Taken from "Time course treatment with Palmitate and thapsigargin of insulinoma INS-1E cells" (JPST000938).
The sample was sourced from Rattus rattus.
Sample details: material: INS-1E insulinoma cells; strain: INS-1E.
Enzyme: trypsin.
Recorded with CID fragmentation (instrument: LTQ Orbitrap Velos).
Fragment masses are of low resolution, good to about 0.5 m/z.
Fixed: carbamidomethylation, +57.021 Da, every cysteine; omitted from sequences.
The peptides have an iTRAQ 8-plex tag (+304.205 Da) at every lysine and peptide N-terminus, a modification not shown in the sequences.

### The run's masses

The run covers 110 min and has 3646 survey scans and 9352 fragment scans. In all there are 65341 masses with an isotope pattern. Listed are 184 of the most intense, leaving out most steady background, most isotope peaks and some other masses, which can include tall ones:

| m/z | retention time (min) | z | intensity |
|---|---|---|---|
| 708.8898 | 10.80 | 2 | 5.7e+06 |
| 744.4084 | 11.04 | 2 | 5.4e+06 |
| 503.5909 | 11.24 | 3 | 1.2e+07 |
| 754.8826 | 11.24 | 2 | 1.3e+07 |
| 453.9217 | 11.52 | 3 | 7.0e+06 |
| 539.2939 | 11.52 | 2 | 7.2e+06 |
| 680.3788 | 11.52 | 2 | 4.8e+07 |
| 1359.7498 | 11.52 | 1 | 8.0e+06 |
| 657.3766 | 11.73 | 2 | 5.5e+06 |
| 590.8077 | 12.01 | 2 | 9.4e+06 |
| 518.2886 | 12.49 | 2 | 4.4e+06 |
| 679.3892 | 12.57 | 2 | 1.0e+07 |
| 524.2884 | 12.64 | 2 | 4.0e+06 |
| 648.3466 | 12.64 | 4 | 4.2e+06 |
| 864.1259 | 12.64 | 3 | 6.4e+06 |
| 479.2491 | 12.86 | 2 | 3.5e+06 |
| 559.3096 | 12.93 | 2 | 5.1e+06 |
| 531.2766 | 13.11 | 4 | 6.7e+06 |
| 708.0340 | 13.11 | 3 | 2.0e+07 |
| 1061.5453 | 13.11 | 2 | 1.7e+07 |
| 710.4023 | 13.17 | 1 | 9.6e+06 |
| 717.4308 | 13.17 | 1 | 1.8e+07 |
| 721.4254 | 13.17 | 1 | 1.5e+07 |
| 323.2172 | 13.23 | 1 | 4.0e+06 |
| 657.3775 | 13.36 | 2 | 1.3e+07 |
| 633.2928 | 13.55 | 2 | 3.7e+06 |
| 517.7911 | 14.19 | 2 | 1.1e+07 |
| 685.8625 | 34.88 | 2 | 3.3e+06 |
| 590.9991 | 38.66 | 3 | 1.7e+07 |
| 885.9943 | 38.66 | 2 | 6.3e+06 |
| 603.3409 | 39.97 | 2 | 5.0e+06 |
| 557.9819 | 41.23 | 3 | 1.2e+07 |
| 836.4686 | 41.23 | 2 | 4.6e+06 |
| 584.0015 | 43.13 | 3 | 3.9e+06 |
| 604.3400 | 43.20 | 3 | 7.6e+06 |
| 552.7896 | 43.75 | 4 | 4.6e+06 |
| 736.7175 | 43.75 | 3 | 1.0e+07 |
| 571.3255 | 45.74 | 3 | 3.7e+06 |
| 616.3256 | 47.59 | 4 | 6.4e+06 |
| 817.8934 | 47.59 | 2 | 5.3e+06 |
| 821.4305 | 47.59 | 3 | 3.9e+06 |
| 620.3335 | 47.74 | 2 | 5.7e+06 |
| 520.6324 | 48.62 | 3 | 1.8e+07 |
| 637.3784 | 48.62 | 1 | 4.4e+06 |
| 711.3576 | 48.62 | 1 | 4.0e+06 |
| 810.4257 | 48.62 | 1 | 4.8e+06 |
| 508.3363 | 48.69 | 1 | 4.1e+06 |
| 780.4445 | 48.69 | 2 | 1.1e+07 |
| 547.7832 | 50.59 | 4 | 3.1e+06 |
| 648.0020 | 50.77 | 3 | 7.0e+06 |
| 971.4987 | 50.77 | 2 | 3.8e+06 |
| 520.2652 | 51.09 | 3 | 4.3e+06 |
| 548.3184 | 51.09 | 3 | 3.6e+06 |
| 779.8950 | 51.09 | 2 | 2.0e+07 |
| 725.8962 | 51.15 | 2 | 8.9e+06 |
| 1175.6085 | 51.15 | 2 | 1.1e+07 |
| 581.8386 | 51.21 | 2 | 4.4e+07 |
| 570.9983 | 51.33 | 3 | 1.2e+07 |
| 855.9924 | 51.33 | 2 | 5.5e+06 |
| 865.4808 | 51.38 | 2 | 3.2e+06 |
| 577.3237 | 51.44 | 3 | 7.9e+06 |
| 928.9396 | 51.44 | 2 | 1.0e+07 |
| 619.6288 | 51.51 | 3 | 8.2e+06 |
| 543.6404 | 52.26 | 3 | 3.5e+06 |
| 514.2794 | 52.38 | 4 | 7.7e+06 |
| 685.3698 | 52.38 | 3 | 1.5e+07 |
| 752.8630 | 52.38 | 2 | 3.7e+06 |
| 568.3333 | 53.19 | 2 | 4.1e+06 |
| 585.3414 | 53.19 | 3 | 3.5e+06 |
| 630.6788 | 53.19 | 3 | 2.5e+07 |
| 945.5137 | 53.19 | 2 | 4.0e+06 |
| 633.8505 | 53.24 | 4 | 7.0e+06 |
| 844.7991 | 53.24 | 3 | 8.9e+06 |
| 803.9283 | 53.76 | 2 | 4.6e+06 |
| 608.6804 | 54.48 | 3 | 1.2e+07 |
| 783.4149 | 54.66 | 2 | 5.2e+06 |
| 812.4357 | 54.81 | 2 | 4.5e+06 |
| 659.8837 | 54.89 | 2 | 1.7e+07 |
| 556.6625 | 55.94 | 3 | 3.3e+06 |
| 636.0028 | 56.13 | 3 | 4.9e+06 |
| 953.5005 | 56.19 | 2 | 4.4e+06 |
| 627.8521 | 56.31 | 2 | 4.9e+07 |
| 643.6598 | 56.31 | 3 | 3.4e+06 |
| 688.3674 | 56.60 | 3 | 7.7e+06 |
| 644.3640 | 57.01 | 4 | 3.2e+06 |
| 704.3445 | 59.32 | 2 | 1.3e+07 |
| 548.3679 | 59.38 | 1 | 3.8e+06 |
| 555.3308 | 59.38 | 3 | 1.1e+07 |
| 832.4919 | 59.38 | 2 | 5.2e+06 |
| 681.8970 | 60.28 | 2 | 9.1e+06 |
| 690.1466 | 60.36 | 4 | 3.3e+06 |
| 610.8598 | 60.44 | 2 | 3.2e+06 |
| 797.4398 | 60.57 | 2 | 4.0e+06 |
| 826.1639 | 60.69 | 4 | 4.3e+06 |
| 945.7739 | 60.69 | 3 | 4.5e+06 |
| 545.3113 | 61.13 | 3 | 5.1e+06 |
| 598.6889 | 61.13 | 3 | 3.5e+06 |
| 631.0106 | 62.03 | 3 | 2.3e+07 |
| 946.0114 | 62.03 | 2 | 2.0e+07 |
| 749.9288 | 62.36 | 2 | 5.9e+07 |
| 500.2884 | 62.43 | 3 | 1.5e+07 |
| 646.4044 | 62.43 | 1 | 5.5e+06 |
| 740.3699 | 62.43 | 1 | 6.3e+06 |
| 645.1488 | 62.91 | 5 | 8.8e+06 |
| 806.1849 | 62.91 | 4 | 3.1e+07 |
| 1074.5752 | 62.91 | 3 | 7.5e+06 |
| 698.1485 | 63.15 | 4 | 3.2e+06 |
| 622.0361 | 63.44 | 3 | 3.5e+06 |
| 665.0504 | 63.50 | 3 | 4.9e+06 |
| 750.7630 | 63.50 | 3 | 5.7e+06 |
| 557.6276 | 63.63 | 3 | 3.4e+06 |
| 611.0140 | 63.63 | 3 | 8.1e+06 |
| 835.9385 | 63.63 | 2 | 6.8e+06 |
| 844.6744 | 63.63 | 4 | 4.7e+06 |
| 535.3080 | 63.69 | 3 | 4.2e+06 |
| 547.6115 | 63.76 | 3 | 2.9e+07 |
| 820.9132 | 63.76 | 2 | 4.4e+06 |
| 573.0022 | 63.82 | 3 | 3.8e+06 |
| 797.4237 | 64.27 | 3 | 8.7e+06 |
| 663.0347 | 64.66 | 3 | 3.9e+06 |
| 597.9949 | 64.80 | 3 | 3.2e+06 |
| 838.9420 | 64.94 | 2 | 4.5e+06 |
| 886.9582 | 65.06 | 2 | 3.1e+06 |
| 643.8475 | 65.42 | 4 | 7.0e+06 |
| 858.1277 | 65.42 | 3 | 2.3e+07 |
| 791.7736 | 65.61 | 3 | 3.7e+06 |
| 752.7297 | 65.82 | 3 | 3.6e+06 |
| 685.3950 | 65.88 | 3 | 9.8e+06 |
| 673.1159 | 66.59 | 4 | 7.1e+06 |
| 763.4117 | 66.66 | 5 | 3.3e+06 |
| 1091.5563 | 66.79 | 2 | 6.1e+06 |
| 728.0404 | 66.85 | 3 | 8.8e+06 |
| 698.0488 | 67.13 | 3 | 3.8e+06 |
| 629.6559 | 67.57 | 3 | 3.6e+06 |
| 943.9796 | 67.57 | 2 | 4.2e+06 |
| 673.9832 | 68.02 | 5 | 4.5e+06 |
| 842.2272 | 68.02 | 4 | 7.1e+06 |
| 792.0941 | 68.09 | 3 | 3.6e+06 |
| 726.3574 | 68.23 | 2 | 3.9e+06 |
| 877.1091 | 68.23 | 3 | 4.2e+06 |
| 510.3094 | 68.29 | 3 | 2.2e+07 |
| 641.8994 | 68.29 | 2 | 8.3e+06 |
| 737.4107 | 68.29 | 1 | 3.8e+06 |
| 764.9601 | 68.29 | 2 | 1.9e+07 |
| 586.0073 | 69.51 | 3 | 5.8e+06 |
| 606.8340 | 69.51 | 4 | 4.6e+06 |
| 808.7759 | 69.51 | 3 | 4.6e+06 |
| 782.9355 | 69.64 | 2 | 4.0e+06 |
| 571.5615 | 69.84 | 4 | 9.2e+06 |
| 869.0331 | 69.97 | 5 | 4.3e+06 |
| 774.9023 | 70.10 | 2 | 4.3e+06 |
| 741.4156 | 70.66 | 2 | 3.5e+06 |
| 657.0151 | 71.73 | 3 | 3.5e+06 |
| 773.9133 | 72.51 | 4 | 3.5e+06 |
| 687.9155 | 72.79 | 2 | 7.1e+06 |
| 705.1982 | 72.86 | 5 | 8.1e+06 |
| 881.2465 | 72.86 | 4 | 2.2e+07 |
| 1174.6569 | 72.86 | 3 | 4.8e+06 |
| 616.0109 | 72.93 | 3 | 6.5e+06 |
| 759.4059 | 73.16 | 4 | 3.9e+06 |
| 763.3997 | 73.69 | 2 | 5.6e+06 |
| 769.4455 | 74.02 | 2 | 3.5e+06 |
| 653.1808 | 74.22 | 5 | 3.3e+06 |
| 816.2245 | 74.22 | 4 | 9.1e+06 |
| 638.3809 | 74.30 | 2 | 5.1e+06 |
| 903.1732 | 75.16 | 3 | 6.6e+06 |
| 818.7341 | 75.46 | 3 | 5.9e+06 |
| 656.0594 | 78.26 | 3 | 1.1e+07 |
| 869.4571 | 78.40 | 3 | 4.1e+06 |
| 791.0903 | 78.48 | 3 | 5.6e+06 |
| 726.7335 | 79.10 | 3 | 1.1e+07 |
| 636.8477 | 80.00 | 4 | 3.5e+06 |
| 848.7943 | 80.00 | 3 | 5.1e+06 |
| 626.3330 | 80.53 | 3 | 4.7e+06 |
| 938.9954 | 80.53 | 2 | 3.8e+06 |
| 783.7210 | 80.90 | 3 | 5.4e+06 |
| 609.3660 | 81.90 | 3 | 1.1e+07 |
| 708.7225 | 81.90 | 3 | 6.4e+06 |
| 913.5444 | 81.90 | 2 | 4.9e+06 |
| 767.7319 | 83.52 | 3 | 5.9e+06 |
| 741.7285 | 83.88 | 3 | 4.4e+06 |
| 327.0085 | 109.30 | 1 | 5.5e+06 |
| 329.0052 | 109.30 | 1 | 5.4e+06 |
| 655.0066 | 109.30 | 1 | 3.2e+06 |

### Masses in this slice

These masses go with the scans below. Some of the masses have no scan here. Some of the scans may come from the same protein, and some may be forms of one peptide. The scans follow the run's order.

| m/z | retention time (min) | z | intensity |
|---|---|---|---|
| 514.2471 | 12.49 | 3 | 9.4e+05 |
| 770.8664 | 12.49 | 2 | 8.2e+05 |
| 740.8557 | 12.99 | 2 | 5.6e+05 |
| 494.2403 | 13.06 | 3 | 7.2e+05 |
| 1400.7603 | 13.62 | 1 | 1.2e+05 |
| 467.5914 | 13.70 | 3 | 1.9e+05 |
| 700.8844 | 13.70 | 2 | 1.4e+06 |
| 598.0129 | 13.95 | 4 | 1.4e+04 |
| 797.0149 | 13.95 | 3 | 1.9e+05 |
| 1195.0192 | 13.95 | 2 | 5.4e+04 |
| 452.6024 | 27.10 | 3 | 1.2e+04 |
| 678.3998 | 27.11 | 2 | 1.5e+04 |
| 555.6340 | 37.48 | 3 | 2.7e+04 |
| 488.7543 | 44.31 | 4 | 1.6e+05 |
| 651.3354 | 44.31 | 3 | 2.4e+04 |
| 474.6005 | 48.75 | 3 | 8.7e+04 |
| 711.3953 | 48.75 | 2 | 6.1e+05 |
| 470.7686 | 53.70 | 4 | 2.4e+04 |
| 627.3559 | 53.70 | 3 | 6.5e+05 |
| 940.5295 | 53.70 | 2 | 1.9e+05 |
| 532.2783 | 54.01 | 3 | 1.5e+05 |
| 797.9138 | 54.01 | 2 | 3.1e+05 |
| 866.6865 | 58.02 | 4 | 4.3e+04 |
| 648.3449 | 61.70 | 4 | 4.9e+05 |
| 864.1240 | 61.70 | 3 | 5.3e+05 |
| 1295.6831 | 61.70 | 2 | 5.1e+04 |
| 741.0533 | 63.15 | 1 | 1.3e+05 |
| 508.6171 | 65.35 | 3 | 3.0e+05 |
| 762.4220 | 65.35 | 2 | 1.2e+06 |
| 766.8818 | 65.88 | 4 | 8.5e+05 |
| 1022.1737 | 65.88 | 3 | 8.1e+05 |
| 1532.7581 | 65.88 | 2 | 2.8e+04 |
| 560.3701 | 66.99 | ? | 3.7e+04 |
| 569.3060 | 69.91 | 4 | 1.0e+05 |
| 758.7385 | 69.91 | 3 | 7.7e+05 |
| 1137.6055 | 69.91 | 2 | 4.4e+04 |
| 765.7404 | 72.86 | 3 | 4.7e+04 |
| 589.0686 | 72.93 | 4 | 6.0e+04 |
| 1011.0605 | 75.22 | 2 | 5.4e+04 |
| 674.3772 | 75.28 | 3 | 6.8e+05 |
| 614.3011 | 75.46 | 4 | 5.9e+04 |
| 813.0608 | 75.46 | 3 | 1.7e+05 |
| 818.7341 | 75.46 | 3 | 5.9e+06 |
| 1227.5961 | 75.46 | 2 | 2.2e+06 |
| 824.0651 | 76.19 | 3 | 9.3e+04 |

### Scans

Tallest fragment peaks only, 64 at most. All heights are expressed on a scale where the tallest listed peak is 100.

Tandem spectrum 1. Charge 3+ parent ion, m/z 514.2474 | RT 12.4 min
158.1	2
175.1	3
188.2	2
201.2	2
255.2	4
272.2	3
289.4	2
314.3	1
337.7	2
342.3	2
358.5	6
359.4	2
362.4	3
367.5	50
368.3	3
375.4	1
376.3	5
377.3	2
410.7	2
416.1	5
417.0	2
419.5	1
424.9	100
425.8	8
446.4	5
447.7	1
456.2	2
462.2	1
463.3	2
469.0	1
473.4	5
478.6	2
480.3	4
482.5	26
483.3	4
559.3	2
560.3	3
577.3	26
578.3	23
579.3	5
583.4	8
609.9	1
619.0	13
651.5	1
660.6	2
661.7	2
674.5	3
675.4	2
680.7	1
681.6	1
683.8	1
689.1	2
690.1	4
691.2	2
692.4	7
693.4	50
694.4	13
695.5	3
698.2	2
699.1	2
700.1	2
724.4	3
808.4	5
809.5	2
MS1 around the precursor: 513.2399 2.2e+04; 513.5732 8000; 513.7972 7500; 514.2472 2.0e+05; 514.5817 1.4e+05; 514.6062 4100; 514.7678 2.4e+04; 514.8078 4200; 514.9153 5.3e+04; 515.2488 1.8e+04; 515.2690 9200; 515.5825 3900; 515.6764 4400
Annotated peaks: 175.1 y1, 480.3 y3, 577.3 y4, 367.5 y5(2+), 424.9 y6(2+), 482.5 y7(2+), 362.4 b1, 463.3 b2, 693.4 b4, 808.4 b5, 376.3 y2-NH3, 377.3 y2-NH3 isotope, 694.4 b4 isotope, 809.5 b5 isotope
Putative peptide: GTDDDRPSW[Dioxidation]R
How sure: very likely, 90%

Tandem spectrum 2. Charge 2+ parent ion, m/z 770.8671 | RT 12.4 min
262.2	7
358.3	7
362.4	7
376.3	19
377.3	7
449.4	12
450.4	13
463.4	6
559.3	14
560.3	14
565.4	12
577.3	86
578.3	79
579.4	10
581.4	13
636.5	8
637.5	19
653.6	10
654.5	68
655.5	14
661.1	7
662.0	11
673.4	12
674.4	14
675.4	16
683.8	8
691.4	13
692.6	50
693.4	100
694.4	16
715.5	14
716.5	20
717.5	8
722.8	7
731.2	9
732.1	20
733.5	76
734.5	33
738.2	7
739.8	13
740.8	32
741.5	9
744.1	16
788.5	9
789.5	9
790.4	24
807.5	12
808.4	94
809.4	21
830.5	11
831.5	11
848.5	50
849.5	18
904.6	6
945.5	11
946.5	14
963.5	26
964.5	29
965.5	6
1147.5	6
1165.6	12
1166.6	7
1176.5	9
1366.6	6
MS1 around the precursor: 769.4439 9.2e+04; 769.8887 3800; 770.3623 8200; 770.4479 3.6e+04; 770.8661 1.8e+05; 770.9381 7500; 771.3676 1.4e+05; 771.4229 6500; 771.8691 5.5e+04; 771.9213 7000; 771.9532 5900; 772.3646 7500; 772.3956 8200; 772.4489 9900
Same neutral mass as scan 1, in a different charge state and at about the same time. Shared peaks include scan 1's b1, b2, b4, b5 and y4.
Annotated peaks: 577.3 y4, 733.5 y5, 848.5 y6, 963.5 y7, 362.4 b1, 463.4 b2, 693.4 b4, 808.4 b5, 964.5 b6, 1366.6 b9, 376.3 y2-NH3, 559.3 y4-H2O, 716.5 y5-NH3, 358.3 y5-H2O(2+), 830.5 y6-H2O, 831.5 y6-NH3, 945.5 y7-H2O, 675.4 b4-H2O, 790.4 b5-H2O, 560.3 b3-H2O or y4-NH3, 946.5 b6-H2O or y7-NH3, 694.4 b4 isotope, 717.5 y5-NH3 isotope, 734.5 y5 isotope, 809.4 b5 isotope, 849.5 y6 isotope, 965.5 b6 isotope
Putative peptide: GTDDDRPSW[Dioxidation]R
How sure: very likely, 90%

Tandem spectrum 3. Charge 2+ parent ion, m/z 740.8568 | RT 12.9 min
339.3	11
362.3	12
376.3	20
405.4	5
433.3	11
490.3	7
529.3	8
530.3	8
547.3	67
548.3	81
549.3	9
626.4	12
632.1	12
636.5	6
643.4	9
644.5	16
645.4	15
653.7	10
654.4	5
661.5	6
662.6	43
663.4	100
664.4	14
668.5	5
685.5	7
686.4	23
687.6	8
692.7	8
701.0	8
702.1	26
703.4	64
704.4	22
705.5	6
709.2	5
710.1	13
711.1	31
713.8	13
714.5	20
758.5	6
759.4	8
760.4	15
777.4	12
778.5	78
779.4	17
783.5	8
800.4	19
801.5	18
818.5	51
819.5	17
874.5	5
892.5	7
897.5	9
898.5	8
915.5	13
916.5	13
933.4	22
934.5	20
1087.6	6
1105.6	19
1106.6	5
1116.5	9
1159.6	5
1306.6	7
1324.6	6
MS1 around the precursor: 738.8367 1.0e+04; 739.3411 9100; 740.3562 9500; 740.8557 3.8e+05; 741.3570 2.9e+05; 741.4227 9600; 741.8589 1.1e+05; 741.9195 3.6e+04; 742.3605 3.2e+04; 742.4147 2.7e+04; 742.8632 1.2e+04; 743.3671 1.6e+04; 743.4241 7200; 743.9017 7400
Annotated peaks: 490.3 y3, 547.3 y4, 703.4 y5, 818.5 y6, 933.4 y7, 362.3 b1, 433.3 b2, 548.3 b3, 663.4 b4, 778.5 b5, 934.5 b6, 1306.6 b9, 376.3 y2-NH3, 529.3 y4-H2O, 685.5 y5-H2O, 686.4 y5-NH3, 800.4 y6-H2O, 915.5 y7-H2O, 760.4 b5-H2O, 405.4 a2, 530.3 b3-H2O or y4-NH3, 549.3 b3 isotope, 664.4 b4 isotope, 687.6 y5-NH3 isotope, 704.4 y5 isotope, 779.4 b5 isotope, 819.5 y6 isotope
Putative peptide: GADDDRGPW[Dioxidation]R
How sure: very likely, 90%

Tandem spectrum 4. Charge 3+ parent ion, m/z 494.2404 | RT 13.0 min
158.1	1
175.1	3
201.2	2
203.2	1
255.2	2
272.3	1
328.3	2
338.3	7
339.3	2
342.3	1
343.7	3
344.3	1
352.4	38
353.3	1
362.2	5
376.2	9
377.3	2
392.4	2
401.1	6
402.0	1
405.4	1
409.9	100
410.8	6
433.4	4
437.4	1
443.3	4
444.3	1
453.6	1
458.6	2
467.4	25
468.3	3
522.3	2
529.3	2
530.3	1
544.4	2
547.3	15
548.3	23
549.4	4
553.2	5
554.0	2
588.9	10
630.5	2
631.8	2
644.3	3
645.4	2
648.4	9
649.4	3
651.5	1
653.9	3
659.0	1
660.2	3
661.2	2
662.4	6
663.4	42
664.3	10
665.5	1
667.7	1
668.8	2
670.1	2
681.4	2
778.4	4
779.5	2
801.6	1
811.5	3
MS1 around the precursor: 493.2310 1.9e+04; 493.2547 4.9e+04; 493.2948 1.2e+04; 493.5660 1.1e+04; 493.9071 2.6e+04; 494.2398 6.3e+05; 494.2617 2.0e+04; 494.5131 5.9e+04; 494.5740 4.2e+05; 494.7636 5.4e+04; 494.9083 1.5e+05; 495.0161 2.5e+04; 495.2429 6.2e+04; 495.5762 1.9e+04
Same neutral mass as scan 3, in a different charge state and at about the same time. Shared peaks include scan 3's b1, b2, b3, b4, b5 and y4.
Annotated peaks: 175.1 y1, 547.3 y4, 352.4 y5(2+), 409.9 y6(2+), 467.4 y7(2+), 362.2 b1, 433.4 b2, 548.3 b3, 663.4 b4, 778.4 b5, 653.9 b9(2+), 376.2 y2-NH3, 377.3 y2-NH3 isotope, 549.4 b3 isotope, 664.3 b4 isotope, 779.5 b5 isotope
Putative peptide: GADDDRGPW[Dioxidation]R
How sure: very likely, 90%

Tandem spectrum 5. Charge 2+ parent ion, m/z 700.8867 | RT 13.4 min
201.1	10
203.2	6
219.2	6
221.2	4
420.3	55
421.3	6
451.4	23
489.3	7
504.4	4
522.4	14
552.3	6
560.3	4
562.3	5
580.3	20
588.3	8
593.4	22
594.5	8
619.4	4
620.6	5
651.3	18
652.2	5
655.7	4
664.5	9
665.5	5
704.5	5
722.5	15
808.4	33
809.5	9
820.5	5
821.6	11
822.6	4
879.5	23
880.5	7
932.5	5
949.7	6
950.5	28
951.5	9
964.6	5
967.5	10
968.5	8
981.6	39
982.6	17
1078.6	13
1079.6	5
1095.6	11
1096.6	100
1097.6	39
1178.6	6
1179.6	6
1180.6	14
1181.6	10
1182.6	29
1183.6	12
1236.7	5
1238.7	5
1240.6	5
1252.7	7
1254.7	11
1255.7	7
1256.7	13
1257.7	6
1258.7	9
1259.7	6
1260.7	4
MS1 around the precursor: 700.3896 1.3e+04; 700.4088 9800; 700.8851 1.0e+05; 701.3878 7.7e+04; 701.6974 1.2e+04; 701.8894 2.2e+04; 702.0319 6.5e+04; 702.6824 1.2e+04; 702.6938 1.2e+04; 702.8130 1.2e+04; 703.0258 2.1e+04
Annotated peaks: 451.4 y1, 522.4 y2, 593.4 y3, 722.5 y4, 821.6 y5, 981.6 y6, 420.3 b1, 580.3 b2, 808.4 b4, 879.5 b5, 950.5 b6, 504.4 y2-H2O, 704.5 y4-H2O, 964.6 y6-NH3, 562.3 b2-H2O, 932.5 b6-H2O, 552.3 a2, 651.3 a3, 421.3 b1 isotope, 594.5 y3 isotope, 809.5 b4 isotope, 822.6 y5 isotope, 880.5 b5 isotope, 951.5 b6 isotope, 982.6 y6 isotope
Putative peptide: DCVEAAK
How sure: near certain, 99%

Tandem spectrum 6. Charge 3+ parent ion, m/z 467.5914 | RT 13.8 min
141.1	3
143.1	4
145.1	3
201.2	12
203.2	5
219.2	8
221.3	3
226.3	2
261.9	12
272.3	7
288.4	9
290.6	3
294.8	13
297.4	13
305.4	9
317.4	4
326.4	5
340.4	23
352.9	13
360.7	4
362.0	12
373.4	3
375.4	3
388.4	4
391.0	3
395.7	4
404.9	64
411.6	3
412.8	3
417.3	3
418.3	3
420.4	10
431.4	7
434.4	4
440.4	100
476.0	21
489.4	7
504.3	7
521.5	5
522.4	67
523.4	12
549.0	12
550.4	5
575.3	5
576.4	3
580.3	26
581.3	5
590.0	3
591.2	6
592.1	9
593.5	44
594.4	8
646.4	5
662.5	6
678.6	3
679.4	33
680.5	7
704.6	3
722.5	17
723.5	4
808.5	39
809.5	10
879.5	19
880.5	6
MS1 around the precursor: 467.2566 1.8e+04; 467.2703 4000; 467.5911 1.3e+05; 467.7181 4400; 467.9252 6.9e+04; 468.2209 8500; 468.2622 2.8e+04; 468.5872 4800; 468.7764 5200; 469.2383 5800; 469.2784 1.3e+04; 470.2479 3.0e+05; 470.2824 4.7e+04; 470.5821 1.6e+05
The same neutral mass as scan 5, at another charge and at about the same time. Recurring here: that scan's b1, b2, b4, b5, y2, y3 and y4.
Annotated peaks: 522.4 y2, 261.9 y2(2+), 593.5 y3, 297.4 y3(2+), 722.5 y4, 362.0 y4(2+), 420.4 b1, 580.3 b2, 679.4 b3, 340.4 b3(2+), 808.5 b4, 404.9 b4(2+), 879.5 b5, 440.4 b5(2+), 476.0 b6(2+), 434.4 y1-NH3, 352.9 y4-H2O(2+), 523.4 y2 isotope, 581.3 b2 isotope, 594.4 y3 isotope, 680.5 b3 isotope, 723.5 y4 isotope, 809.5 b4 isotope, 880.5 b5 isotope
Putative peptide: DCVEAAK
How sure: near certain, 99%

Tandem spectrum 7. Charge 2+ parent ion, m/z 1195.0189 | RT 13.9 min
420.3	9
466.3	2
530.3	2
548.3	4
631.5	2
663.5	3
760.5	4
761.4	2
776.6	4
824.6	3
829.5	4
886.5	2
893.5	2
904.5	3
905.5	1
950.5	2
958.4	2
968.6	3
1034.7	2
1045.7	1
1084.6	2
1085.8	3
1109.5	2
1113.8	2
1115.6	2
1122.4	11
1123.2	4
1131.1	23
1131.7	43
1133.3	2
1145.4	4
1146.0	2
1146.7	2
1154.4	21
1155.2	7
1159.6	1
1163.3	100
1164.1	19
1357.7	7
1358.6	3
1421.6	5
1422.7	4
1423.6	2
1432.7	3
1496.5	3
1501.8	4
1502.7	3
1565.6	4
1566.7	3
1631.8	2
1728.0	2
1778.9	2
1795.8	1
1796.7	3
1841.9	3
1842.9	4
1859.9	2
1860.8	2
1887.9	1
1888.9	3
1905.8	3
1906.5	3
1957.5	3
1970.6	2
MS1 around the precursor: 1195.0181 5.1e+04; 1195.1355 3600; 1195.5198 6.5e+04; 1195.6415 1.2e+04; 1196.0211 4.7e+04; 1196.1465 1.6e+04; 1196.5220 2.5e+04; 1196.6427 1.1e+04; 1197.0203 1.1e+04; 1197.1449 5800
Annotated peaks: 1421.6 y12, 420.3 b1, 548.3 b2, 968.6 b6, 1859.9 b14, 950.5 b6-H2O, 1842.9 b14-NH3, 1422.7 y12 isotope, 1860.8 b14 isotope
Putative peptide: DQM[Oxidation]EGSPNTSESFEHM[Oxidation]AR
How sure: very likely, 90%

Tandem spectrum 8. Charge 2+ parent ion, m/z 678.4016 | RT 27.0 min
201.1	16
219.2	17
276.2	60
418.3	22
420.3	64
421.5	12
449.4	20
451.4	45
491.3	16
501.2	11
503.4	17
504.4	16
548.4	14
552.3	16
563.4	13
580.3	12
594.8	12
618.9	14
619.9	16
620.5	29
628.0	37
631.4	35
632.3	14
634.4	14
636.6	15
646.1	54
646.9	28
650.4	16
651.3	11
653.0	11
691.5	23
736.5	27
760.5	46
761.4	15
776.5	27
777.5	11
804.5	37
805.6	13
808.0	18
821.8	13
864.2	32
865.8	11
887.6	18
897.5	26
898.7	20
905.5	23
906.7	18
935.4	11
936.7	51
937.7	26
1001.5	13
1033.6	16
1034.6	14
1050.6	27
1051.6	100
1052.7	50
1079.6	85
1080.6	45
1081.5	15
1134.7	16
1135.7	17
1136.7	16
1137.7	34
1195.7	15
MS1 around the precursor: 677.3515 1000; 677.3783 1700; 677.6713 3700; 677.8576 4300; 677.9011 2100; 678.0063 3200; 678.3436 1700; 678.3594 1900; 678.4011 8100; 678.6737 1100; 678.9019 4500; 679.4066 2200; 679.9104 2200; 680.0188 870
Annotated peaks: 451.4 y1, 552.3 y2, 736.5 y4, 936.7 y6, 420.3 b1, 491.3 b2, 620.5 b3, 691.5 b4, 804.5 b5, 905.5 b6, 887.6 b6-H2O, 805.6 b5 isotope, 937.7 y6 isotope
Putative peptide: DAEALTK
How sure: near certain, 99%

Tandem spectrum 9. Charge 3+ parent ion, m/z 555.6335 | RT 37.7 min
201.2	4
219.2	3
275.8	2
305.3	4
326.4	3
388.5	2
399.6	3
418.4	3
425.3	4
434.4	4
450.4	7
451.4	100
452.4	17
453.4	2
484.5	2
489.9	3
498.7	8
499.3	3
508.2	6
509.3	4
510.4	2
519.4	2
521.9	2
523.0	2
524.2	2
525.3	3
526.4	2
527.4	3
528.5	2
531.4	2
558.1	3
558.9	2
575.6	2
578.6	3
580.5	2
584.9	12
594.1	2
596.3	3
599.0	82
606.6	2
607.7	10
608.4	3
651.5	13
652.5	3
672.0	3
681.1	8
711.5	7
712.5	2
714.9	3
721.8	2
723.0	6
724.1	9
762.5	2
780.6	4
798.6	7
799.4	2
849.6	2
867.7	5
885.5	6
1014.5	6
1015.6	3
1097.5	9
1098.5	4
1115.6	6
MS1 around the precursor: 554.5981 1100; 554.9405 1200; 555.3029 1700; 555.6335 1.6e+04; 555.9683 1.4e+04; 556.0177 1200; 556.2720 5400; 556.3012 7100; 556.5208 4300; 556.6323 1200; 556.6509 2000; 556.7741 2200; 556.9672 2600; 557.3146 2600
Annotated peaks: 451.4 y1, 275.8 y2(2+), 651.5 y3, 780.6 y4, 867.7 y5, 596.3 b3, 711.5 b4, 798.6 b5, 885.5 b6, 1014.5 b7, 1115.6 b8, 762.5 y4-H2O, 849.6 y5-H2O, 1097.5 b8-H2O, 599.0 b9-H2O(2+), 607.7 y9(2+) or b9(2+), 652.5 y3 isotope, 712.5 b4 isotope, 799.4 b5 isotope, 1015.6 b7 isotope, 1098.5 b8-H2O isotope
Putative peptide: FGSDSSETVK
How sure: near certain, 99%

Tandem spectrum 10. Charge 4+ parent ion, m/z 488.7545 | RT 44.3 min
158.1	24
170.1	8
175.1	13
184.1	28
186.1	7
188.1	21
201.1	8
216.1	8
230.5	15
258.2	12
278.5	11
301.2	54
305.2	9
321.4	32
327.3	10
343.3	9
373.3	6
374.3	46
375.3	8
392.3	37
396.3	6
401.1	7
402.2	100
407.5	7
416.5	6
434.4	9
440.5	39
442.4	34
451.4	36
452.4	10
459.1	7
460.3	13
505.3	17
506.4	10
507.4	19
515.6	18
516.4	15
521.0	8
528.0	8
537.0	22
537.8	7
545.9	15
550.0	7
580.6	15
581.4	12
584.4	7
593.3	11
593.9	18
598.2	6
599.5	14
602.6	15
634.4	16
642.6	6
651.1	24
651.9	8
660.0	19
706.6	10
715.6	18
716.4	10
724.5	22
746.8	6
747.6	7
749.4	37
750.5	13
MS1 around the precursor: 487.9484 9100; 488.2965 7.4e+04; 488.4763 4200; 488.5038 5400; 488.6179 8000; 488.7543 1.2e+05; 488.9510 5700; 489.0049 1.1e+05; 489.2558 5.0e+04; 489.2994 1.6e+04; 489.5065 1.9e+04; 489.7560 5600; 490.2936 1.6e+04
Annotated peaks: 175.1 y1, 460.3 y3, 278.5 y6(3+), 321.4 y7(3+), 545.9 y8(2+), 602.6 y9(2+), 402.2 y9(3+), 660.0 y10(2+), 440.5 y10(3+), 724.5 y11(2+), 392.3 b1, 505.3 b2, 634.4 b3, 749.4 b4, 746.8 b10(2+), 158.1 y1-NH3, 750.5 b4 isotope
Putative peptide: SIEDIEERTDRER
How sure: near certain, 99%

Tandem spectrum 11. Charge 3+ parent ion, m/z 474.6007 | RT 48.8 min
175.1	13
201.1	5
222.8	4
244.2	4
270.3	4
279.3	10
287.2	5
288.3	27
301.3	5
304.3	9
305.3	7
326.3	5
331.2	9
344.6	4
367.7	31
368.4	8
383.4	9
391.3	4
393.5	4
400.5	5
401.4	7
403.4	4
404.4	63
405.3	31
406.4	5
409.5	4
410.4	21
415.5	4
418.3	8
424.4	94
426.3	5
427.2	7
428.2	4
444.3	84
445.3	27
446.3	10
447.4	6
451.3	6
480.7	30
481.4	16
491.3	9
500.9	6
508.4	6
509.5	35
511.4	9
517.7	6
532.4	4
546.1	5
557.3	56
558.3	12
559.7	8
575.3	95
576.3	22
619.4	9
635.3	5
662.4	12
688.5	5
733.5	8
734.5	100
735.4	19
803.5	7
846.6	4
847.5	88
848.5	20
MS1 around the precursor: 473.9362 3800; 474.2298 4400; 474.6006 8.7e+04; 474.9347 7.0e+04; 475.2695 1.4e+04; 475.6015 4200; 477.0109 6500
Annotated peaks: 175.1 y1, 304.3 y2, 405.3 y3, 575.3 y5, 288.3 y5(2+), 688.5 y6, 803.5 y7, 404.4 b1, 491.3 b2, 619.4 b3, 734.5 b4, 367.7 b4(2+), 847.5 b5, 424.4 b5(2+), 480.7 b6(2+), 509.5 b7(2+), 287.2 y2-NH3, 444.3 y4-H2O, 279.3 y5-H2O(2+), 406.4 y3 isotope, 576.3 y5 isotope, 735.4 b4 isotope, 848.5 b5 isotope
Putative peptide: VSQDLIGTER
How sure: near certain, 99%

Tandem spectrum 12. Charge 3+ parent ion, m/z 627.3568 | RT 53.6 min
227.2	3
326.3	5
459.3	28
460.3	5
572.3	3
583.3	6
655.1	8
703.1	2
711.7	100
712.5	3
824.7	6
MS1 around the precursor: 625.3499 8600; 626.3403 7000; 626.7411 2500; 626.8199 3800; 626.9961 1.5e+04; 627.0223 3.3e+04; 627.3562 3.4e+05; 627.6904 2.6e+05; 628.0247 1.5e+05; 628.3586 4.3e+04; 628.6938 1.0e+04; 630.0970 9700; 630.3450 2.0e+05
Annotated peaks: 459.3 y4, 572.3 y5, 655.1 b6(2+), 711.7 b7(2+), 824.7 b9(2+), 460.3 y4 isotope
Putative peptide: QLESNKIPEVD
How sure: very likely, 85%
Lower-ranked matches: none of these, long shot, 15%

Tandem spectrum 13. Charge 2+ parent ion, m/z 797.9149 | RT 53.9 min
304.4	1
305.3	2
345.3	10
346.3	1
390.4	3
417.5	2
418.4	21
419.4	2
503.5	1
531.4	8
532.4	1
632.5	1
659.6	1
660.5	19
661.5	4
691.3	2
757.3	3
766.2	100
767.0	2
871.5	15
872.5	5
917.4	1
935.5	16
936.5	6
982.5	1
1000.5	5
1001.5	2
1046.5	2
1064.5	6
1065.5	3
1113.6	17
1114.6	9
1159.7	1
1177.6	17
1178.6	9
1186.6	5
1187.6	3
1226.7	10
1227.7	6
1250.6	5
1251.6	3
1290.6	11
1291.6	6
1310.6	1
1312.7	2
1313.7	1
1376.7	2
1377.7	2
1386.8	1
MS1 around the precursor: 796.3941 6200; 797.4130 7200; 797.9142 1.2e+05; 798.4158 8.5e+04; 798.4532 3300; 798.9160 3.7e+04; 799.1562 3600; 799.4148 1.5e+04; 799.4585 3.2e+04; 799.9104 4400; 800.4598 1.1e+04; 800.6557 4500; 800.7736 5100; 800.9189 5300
Annotated peaks: 345.3 y3, 935.5 y8, 1064.5 y9, 1177.6 y10, 418.4 b1, 531.4 b2, 660.5 b3, 1250.6 b8, 917.4 y8-H2O, 1046.5 y9-H2O, 390.4 a1, 503.5 a2, 632.5 a3, 419.4 b1 isotope, 532.4 b2 isotope, 661.5 b3 isotope, 936.5 y8 isotope, 1065.5 y9 isotope, 1178.6 y10 isotope, 1251.6 b8 isotope
Putative peptide: IIEPM[Oxidation]ACDGLR
How sure: near certain, 99%

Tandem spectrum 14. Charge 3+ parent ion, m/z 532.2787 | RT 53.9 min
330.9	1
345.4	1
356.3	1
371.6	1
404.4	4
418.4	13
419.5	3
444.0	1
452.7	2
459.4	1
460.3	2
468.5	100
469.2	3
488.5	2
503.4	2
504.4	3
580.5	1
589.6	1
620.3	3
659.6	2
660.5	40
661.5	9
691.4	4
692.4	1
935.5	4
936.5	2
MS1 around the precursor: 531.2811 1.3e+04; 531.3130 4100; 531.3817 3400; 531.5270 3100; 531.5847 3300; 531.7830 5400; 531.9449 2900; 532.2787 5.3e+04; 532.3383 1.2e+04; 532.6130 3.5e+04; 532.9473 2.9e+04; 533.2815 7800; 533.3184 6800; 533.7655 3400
The same neutral mass as scan 13, in a different charge state and at about the same time. Shared peaks include scan 13's b1, b3 and y8.
Annotated peaks: 460.3 y4, 620.3 y5, 691.4 y6, 935.5 y8, 468.5 y8(2+), 418.4 b1, 660.5 b3, 452.7 b5(2+), 419.5 b1 isotope, 661.5 b3 isotope, 692.4 y6 isotope, 936.5 y8 isotope
Putative peptide: IIEPM[Oxidation]ACDGLR
How sure: near certain, 99%

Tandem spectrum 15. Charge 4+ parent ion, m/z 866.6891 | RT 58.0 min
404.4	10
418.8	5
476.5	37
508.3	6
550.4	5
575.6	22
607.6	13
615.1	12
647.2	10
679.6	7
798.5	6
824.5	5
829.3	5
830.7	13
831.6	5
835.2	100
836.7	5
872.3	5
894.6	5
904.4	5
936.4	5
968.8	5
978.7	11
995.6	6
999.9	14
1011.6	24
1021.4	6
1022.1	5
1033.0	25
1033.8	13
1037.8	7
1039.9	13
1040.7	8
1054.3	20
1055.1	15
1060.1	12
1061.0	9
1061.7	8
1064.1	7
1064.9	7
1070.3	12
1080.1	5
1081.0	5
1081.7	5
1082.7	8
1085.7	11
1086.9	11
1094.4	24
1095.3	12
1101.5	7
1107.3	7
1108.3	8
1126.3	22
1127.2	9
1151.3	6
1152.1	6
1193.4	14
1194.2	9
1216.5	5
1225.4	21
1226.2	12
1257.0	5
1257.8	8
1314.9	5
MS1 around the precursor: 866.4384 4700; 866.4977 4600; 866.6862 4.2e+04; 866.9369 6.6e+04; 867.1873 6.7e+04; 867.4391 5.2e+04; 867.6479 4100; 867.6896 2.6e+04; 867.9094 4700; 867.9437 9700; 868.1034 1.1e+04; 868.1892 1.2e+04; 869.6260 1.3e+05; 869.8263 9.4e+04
Annotated peaks: 968.8 y15(2+), 1257.0 y19(2+), 1314.9 y20(2+), 404.4 b1, 836.7 b2, 418.8 b2(2+), 476.5 b3(2+), 1082.7 b4, 1022.1 b11(2+), 1086.9 b12(2+), 1151.3 b13(2+), 1054.3 b20(3+), 647.2 y10(2+) or b6-H2O(2+)
Putative peptide: VKDMDLW[Dioxidation]EQQEEERITTM[Oxidation]QLER
How sure: toss-up, 50%
Lower-ranked matches: VKDM[Dioxidation]DLWEQQEEERITTM[Oxidation]QLER, long shot, 35%; none of these, long shot, 15%
The fragments leave the site open.

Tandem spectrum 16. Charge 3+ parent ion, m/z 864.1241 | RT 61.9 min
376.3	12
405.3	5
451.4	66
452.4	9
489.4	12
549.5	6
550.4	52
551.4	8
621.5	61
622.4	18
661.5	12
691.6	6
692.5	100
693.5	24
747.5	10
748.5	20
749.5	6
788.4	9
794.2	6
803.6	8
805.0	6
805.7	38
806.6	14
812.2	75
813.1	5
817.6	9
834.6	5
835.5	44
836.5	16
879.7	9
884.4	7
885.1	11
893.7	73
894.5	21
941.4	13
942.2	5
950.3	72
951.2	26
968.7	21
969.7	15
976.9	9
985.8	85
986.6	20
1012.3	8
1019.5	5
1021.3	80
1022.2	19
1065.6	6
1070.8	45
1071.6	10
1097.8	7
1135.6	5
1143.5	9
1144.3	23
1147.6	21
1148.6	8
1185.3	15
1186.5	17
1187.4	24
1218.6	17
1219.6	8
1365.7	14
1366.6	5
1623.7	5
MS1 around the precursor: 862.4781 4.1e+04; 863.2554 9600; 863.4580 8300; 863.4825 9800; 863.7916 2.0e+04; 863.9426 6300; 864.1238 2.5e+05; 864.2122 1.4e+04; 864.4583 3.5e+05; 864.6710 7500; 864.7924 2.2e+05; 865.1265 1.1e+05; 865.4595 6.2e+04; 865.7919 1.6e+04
Annotated peaks: 451.4 y1, 550.4 y2, 621.5 y3, 692.5 y4, 805.7 y5, 968.7 y6, 1097.8 y7, 549.5 y7(2+), 376.3 b1, 489.4 b2, 661.5 b4, 748.5 b5, 835.5 b6, 1019.5 b8, 1147.6 b9, 1218.6 b10, 1365.7 b11, 747.5 b12(2+), 812.2 b13(2+), 893.7 b14(2+), 950.3 b15(2+), 985.8 b16(2+), 1021.3 b17(2+), 1070.8 b18(2+), 884.4 b14-H2O(2+), 452.4 y1 isotope, 551.4 y2 isotope, 622.4 y3 isotope, 693.5 y4 isotope, 749.5 b5 isotope, 806.6 y5 isotope, 836.5 b6 isotope, 969.7 y6 isotope, 1148.6 b9 isotope, 1219.6 b10 isotope, 1366.6 b11 isotope
Putative peptide: ALGDSSPSQAM[Oxidation]QEYIAAVK
How sure: near certain, 99%

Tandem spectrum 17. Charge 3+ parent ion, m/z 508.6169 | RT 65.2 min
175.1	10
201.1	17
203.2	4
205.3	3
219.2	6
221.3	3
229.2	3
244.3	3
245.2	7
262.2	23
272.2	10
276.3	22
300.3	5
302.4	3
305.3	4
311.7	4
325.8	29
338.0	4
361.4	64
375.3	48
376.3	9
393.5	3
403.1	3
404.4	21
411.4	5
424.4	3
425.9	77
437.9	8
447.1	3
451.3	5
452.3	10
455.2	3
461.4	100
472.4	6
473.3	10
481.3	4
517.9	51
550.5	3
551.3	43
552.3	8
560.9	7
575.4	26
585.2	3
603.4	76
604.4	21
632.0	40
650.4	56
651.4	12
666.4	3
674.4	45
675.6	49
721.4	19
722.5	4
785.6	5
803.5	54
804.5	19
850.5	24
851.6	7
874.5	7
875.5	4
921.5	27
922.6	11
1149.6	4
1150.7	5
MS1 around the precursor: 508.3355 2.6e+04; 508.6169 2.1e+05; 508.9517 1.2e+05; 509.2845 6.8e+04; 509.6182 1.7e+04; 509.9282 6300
Annotated peaks: 175.1 y1, 262.2 y2, 375.3 y3, 603.4 y5, 302.4 y5(2+), 674.4 y6, 338.0 y6(2+), 803.5 y7, 874.5 y8, 437.9 y8(2+), 560.9 y10(2+), 404.4 b1, 551.3 b2, 276.3 b2(2+), 650.4 b3, 325.8 b3(2+), 721.4 b4, 361.4 b4(2+), 850.5 b5, 425.9 b5(2+), 921.5 b6, 461.4 b6(2+), 517.9 b7(2+), 1149.6 b8, 575.4 b8(2+), 632.0 b9(2+), 675.6 b10(2+), 244.3 y2-H2O, 245.2 y2-NH3, 472.4 y4-H2O, 473.3 y4-NH3, 452.3 b6-H2O(2+), 666.4 b10-H2O(2+), 552.3 b2 isotope, 604.4 y5 isotope, 651.4 b3 isotope, 722.5 b4 isotope, 804.5 y7 isotope, 851.6 b5 isotope, 875.5 y8 isotope, 922.6 b6 isotope
Putative peptide: VM[Oxidation]VAEALDISR
How sure: near certain, 99%

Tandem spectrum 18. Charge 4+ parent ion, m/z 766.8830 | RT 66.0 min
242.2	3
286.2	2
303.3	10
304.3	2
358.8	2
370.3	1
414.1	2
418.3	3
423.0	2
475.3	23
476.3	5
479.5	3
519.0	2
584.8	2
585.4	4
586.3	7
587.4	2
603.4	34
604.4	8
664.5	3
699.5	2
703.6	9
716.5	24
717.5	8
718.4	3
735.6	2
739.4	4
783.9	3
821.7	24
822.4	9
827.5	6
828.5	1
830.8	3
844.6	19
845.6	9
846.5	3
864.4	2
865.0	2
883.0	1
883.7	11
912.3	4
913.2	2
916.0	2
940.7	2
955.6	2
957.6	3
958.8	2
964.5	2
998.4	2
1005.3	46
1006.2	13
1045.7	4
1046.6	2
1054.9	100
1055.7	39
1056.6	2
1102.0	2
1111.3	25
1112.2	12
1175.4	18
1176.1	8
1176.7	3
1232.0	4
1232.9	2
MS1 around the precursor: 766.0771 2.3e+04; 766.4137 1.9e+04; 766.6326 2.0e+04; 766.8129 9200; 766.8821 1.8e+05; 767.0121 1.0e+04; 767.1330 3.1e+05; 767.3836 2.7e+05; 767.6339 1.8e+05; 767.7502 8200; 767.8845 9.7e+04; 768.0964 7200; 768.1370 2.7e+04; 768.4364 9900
Annotated peaks: 303.3 y2, 418.3 y3, 475.3 y4, 603.4 y5, 716.5 y6, 844.6 y7, 957.6 y8, 479.5 y8(2+), 703.6 y12(2+), 955.6 b6, 912.3 b13(2+), 1005.3 b15(2+), 1054.9 b16(2+), 1111.3 b17(2+), 1175.4 b18(2+), 1232.0 b19(2+), 286.2 y2-NH3, 585.4 y5-H2O, 586.3 y5-NH3, 827.5 y7-NH3, 821.7 b12-H2O(2+), 1045.7 b16-H2O(2+), 476.3 y4 isotope, 587.4 y5-NH3 isotope, 604.4 y5 isotope, 828.5 y7-NH3 isotope, 845.6 y7 isotope, 958.8 y8 isotope
Putative peptide: FACNGTVIEHPEYGEVIQLQGDQR
How sure: near certain, 99%

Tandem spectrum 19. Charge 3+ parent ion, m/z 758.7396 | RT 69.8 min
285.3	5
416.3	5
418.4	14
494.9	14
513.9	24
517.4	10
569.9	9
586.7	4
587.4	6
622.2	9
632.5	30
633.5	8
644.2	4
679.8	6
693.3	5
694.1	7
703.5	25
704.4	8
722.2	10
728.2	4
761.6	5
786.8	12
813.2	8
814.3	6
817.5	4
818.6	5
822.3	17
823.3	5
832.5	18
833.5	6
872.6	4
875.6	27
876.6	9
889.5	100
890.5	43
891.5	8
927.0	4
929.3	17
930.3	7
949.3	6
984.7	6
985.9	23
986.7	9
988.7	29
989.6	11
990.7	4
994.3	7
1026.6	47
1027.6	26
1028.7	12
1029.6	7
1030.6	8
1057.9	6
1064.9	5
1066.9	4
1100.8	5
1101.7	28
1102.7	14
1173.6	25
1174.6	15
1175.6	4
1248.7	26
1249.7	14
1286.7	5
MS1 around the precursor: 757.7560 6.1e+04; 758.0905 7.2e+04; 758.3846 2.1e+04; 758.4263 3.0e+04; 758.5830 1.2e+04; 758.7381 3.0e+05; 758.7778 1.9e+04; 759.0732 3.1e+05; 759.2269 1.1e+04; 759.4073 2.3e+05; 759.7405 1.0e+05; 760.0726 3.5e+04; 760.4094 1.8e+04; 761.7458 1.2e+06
Annotated peaks: 416.3 y3, 703.5 y6, 832.5 y7, 889.5 y8, 1026.6 y9, 513.9 y9(2+), 1173.6 y10, 587.4 y10(2+), 1286.7 y11, 644.2 y11(2+), 929.3 y16(2+), 418.4 b1, 517.4 b2, 761.6 b4, 875.6 b5, 988.7 b6, 494.9 b6(2+), 1101.7 b7, 1248.7 b8, 722.2 b10(2+), 786.8 b11(2+), 994.3 b15(2+), 872.6 y8-NH3, 632.5 y5 or b3, 813.2 b12-H2O(2+) or y14-H2O(2+), 822.3 b12(2+) or y14(2+), 704.4 y6 isotope, 833.5 y7 isotope, 876.6 b5 isotope, 890.5 y8 isotope, 989.6 b6 isotope, 1027.6 y9 isotope, 1102.7 b7 isotope, 1174.6 y10 isotope, 1249.7 b8 isotope
Putative peptide: LVDENLLFHGEASEQLR
How sure: near certain, 99%

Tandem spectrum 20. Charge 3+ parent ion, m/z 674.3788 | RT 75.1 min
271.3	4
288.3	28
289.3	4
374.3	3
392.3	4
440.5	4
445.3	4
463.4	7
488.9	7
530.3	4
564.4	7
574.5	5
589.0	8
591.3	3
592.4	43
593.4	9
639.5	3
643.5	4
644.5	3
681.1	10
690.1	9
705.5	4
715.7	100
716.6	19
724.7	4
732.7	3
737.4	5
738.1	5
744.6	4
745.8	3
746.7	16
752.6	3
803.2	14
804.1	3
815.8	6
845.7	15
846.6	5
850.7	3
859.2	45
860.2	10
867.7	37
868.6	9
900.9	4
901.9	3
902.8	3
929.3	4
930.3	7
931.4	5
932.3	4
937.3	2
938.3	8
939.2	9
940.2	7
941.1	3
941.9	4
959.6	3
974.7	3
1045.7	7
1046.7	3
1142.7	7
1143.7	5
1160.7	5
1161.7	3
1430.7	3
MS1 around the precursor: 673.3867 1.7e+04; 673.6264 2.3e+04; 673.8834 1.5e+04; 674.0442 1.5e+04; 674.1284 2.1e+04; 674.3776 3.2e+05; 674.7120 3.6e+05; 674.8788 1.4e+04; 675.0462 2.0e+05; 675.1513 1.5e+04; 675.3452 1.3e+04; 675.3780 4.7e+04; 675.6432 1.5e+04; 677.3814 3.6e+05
Annotated peaks: 288.3 y2, 530.3 y4, 643.5 y5, 744.6 y6, 845.7 y7, 974.7 y8, 1045.7 y9, 1160.7 y10, 715.7 y12(2+), 392.3 b1, 463.4 b2, 592.4 b3, 705.5 b4, 488.9 b6(2+), 589.0 b8(2+), 639.5 b9(2+), 690.1 b10(2+), 746.7 b11(2+), 803.2 b12(2+), 867.7 b13(2+), 271.3 y2-NH3, 1142.7 y10-H2O, 445.3 b2-H2O, 959.6 b6-NH3, 681.1 b10-H2O(2+), 564.4 a3, 593.4 b3 isotope, 846.6 y7 isotope, 1046.7 y9 isotope, 1161.7 y10 isotope
Putative peptide: SAEIRDAETTLLELR
How sure: near certain, 99%

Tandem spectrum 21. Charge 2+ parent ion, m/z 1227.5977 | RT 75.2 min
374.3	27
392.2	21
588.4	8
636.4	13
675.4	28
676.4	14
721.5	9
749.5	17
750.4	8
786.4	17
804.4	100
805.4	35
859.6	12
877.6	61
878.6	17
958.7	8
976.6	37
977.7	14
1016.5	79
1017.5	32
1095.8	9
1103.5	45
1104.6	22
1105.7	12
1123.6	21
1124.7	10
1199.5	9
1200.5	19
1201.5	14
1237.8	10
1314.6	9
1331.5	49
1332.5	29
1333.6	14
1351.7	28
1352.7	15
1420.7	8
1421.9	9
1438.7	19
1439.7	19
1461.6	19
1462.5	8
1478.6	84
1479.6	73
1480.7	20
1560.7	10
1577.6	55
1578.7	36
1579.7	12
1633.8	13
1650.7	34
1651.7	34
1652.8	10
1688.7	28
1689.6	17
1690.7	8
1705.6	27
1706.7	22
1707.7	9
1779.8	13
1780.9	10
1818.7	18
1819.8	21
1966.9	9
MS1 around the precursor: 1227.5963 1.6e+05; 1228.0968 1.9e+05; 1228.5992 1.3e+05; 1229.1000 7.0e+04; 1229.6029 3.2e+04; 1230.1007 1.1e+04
Annotated peaks: 588.4 y4, 675.4 y5, 804.4 y6, 1016.5 y8, 1103.5 y9, 1331.5 y11, 1478.6 y12, 1577.6 y13, 1705.6 y14, 1818.7 y15, 392.2 b1, 636.4 b3, 749.5 b4, 877.6 b5, 976.6 b6, 1123.6 b7, 1237.8 b8, 1351.7 b9, 1438.7 b10, 1650.7 b12, 1779.8 b13, 786.4 y6-H2O, 1199.5 y10-H2O, 1200.5 y10-NH3, 1314.6 y11-NH3, 1461.6 y12-NH3, 1560.7 y13-NH3, 1688.7 y14-NH3, 859.6 b5-H2O, 958.7 b6-H2O, 1420.7 b10-H2O, 1421.9 b10-NH3, 1633.8 b12-NH3, 721.5 a4, 1095.8 a7, 676.4 y5 isotope, 750.4 b4 isotope, 805.4 y6 isotope, 878.6 b5 isotope, 977.7 b6 isotope, 1017.5 y8 isotope, 1104.6 y9 isotope, 1124.7 b7 isotope, 1201.5 y10-NH3 isotope, 1332.5 y11 isotope, 1352.7 b9 isotope, 1439.7 b10 isotope, 1462.5 y12-NH3 isotope, 1479.6 y12 isotope, 1578.7 y13 isotope, 1651.7 b12 isotope, 1689.6 y14-NH3 isotope, 1706.7 y14 isotope, 1780.9 b13 isotope, 1819.8 y15 isotope
Putative peptide: SPFLQVFNNSPDESSYYR
How sure: near certain, 99%

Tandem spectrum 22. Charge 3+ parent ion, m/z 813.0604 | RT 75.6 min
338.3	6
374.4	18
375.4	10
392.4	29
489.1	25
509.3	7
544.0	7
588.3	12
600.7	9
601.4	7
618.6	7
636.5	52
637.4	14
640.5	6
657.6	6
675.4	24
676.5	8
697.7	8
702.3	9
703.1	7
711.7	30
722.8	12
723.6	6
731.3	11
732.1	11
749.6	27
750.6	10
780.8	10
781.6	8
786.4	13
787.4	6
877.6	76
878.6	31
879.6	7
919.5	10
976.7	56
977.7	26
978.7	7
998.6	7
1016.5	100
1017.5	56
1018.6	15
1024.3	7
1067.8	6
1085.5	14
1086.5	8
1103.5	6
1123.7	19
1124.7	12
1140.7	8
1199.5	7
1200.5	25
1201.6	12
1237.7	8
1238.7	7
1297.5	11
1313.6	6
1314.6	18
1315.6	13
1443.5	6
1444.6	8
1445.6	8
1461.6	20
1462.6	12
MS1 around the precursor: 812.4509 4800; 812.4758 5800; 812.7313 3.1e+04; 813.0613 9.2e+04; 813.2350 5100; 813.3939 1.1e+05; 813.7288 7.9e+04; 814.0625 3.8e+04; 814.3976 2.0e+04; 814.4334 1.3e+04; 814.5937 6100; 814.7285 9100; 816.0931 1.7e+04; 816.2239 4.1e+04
Compared with scan 21, this peptide measures about 17.02 Da lighter. Shared peaks include that scan's b5, b6, b7, b8, y4, y5, y8 and y9. Moved by the same mass: scan 21's y11 to 1314.6, y12 to 1461.6.
Annotated peaks: 338.3 y2, 588.3 y4, 675.4 y5, 919.5 y7, 1016.5 y8, 1103.5 y9, 1200.5 y10, 600.7 y10(2+), 1314.6 y11, 1461.6 y12, 731.3 y12(2+), 780.8 y13(2+), 392.4 b1, 636.5 b3, 749.6 b4, 877.6 b5, 976.7 b6, 489.1 b6(2+), 1123.7 b7, 1237.7 b8, 711.7 b10(2+), 786.4 y6-H2O, 998.6 y8-H2O, 1085.5 y9-H2O, 618.6 b3-H2O, 637.4 b3 isotope, 676.5 y5 isotope, 750.6 b4 isotope, 878.6 b5 isotope, 977.7 b6 isotope, 1017.5 y8 isotope, 1086.5 y9-H2O isotope, 1124.7 b7 isotope, 1201.6 y10 isotope, 1238.7 b8 isotope, 1315.6 y11 isotope, 1462.6 y12 isotope
Putative peptide: SPFLQVFNN[Ammonia-loss]SPDESSYYR
How sure: likely, 80%
Lower-ranked matches: SPFLQVFN[Ammonia-loss]NSPDESSYYR, long shot, 5%; none of these, long shot, 15%
The fragments leave the site open.

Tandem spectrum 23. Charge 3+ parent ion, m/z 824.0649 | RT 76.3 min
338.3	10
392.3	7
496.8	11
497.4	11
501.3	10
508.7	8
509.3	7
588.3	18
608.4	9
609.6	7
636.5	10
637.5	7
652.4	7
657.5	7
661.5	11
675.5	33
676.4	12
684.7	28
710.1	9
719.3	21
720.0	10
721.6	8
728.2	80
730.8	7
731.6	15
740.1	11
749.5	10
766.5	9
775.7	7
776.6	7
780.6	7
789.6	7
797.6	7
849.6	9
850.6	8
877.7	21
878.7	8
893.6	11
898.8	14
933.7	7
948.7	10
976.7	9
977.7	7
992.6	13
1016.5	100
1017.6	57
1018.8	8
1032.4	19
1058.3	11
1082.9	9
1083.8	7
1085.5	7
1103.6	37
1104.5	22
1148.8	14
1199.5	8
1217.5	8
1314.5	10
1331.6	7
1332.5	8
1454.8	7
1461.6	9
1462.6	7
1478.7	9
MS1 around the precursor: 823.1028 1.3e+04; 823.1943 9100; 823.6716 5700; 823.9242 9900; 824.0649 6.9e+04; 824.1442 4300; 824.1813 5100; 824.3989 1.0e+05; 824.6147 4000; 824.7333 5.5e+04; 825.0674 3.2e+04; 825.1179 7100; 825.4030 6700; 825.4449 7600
Against scan 21, the neutral mass is about 15.99 Da heavier. Recurring here: scan 21's b1, y4, y5, y8, y9, y11 and y12. Moved by the same mass: scan 21's b3 to 652.4, b5 to 893.6, b6 to 992.6, b10 to 1454.8.
Annotated peaks: 338.3 y2, 501.3 y3, 588.3 y4, 675.5 y5, 1016.5 y8, 1103.6 y9, 1217.5 y10, 609.6 y10(2+), 1331.6 y11, 1478.7 y12, 740.1 y12(2+), 789.6 y13(2+), 392.3 b1, 652.4 b3, 893.6 b5, 992.6 b6, 684.7 b9(2+), 1454.8 b10, 728.2 b10(2+), 898.8 b13(2+), 1148.8 b17(2+), 1085.5 y9-H2O, 1199.5 y10-H2O, 780.6 y13-H2O(2+), 976.7 b15-H2O(2+), 1058.3 b16-H2O(2+), 676.4 y5 isotope, 1017.6 y8 isotope, 1104.5 y9 isotope
Putative peptide: SP[Oxidation]FLQVFNNSPDESSYYR
How sure: toss-up, 55%
Lower-ranked matches: none of these, toss-up, 45%

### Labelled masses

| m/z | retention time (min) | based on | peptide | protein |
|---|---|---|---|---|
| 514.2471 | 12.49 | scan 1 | GTDDDRPSW[Dioxidation]R | Eif3a |
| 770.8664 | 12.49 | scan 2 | GTDDDRPSW[Dioxidation]R | Eif3a |
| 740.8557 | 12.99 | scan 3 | GADDDRGPW[Dioxidation]R | Eif3a |
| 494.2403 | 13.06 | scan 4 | GADDDRGPW[Dioxidation]R | Eif3a |
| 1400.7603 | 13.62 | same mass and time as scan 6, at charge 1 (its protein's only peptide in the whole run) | DCVEAAK | Hdlbp (rests on one peptide) |
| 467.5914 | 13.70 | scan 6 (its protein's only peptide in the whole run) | DCVEAAK | Hdlbp (rests on one peptide) |
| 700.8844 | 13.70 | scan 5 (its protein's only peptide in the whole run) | DCVEAAK | Hdlbp (rests on one peptide) |
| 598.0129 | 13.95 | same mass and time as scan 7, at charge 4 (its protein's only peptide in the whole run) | DQM[Oxidation]EGSPNTSESFEHM[Oxidation]AR | Prrc2c (rests on one peptide) |
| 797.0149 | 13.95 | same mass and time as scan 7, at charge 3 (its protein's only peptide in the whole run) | DQM[Oxidation]EGSPNTSESFEHM[Oxidation]AR | Prrc2c (rests on one peptide) |
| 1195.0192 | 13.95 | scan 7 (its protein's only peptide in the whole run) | DQM[Oxidation]EGSPNTSESFEHM[Oxidation]AR | Prrc2c (rests on one peptide) |
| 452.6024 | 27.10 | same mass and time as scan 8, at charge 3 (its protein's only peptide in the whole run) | DAEALTK | Cleavage and polyadenylation specificity factor subunit 1 (A6HSB1) (rests on one peptide) |
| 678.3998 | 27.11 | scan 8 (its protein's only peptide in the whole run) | DAEALTK | Cleavage and polyadenylation specificity factor subunit 1 (A6HSB1) (rests on one peptide) |
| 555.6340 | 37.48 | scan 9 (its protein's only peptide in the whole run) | FGSDSSETVK | Ddx52 (rests on one peptide) |
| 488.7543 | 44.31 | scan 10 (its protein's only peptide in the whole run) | SIEDIEERTDRER | Syne1 (rests on one peptide) |
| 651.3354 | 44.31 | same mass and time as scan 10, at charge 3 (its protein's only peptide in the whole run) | SIEDIEERTDRER | Syne1 (rests on one peptide) |
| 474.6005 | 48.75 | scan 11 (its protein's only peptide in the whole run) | VSQDLIGTER | Ikbip (rests on one peptide) |
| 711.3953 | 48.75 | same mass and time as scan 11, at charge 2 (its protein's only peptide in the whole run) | VSQDLIGTER | Ikbip (rests on one peptide) |
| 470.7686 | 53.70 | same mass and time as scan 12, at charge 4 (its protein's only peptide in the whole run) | QLESNKIPEVD | Psap (rests on one peptide) |
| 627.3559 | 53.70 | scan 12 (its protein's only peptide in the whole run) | QLESNKIPEVD | Psap (rests on one peptide) |
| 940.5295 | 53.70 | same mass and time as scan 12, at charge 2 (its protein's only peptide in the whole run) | QLESNKIPEVD | Psap (rests on one peptide) |
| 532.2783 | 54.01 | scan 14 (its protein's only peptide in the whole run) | IIEPM[Oxidation]ACDGLR | Atp2b3 (rests on one peptide) |
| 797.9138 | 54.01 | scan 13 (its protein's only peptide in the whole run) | IIEPM[Oxidation]ACDGLR | Atp2b3 (rests on one peptide) |
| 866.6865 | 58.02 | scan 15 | VKDMDLW[Dioxidation]EQQEEERITTM[Oxidation]QLER (site uncertain) | Eif3a |
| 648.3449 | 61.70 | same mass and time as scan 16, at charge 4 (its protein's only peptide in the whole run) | ALGDSSPSQAM[Oxidation]QEYIAAVK | Acbd6 (rests on one peptide) |
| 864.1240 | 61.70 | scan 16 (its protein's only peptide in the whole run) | ALGDSSPSQAM[Oxidation]QEYIAAVK | Acbd6 (rests on one peptide) |
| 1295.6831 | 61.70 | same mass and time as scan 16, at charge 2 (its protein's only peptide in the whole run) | ALGDSSPSQAM[Oxidation]QEYIAAVK | Acbd6 (rests on one peptide) |
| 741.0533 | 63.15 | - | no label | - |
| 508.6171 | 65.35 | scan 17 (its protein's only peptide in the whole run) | VM[Oxidation]VAEALDISR | Suclg2 (rests on one peptide) |
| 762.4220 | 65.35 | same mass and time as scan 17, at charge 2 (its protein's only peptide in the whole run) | VM[Oxidation]VAEALDISR | Suclg2 (rests on one peptide) |
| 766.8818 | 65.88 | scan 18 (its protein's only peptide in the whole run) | FACNGTVIEHPEYGEVIQLQGDQR | Eif1 (rests on one peptide) |
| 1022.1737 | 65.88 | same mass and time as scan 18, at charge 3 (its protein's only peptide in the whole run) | FACNGTVIEHPEYGEVIQLQGDQR | Eif1 (rests on one peptide) |
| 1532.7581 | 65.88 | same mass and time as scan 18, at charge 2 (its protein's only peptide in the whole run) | FACNGTVIEHPEYGEVIQLQGDQR | Eif1 (rests on one peptide) |
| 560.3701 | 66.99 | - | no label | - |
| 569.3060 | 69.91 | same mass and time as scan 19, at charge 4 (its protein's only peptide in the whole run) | LVDENLLFHGEASEQLR | Gck (rests on one peptide) |
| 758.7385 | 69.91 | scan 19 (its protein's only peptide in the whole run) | LVDENLLFHGEASEQLR | Gck (rests on one peptide) |
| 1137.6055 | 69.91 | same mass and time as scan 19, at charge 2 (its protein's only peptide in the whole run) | LVDENLLFHGEASEQLR | Gck (rests on one peptide) |
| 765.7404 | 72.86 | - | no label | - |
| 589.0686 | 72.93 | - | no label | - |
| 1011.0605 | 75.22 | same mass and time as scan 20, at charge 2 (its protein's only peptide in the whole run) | SAEIRDAETTLLELR | Krt18 (or a close relative) (rests on one peptide) |
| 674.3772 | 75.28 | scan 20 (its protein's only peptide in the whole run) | SAEIRDAETTLLELR | Krt18 (or a close relative) (rests on one peptide) |
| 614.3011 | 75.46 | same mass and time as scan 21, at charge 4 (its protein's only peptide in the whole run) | SPFLQVFNNSPDESSYYR | Sec23b (rests on one peptide) |
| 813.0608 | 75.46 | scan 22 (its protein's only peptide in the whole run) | SPFLQVFNN[Ammonia-loss]SPDESSYYR (site uncertain) | Sec23b (rests on one peptide) |
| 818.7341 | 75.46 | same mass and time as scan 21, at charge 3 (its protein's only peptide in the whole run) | SPFLQVFNNSPDESSYYR | Sec23b (rests on one peptide) |
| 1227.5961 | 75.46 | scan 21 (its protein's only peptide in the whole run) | SPFLQVFNNSPDESSYYR | Sec23b (rests on one peptide) |
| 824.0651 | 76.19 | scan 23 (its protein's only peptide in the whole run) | SP[Oxidation]FLQVFNNSPDESSYYR (uncertain) | Sec23b, if the peptide is right (rests on one peptide) |

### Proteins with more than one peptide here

- Scans 1, 2, 3, 4 and 15: 3 peptides of Eukaryotic translation initiation factor 3 subunit A (Eif3a, Q1JU68, Rattus norvegicus). These scans cover residues 719-740, 981-990 and 1112-1121 of its 1354 residues.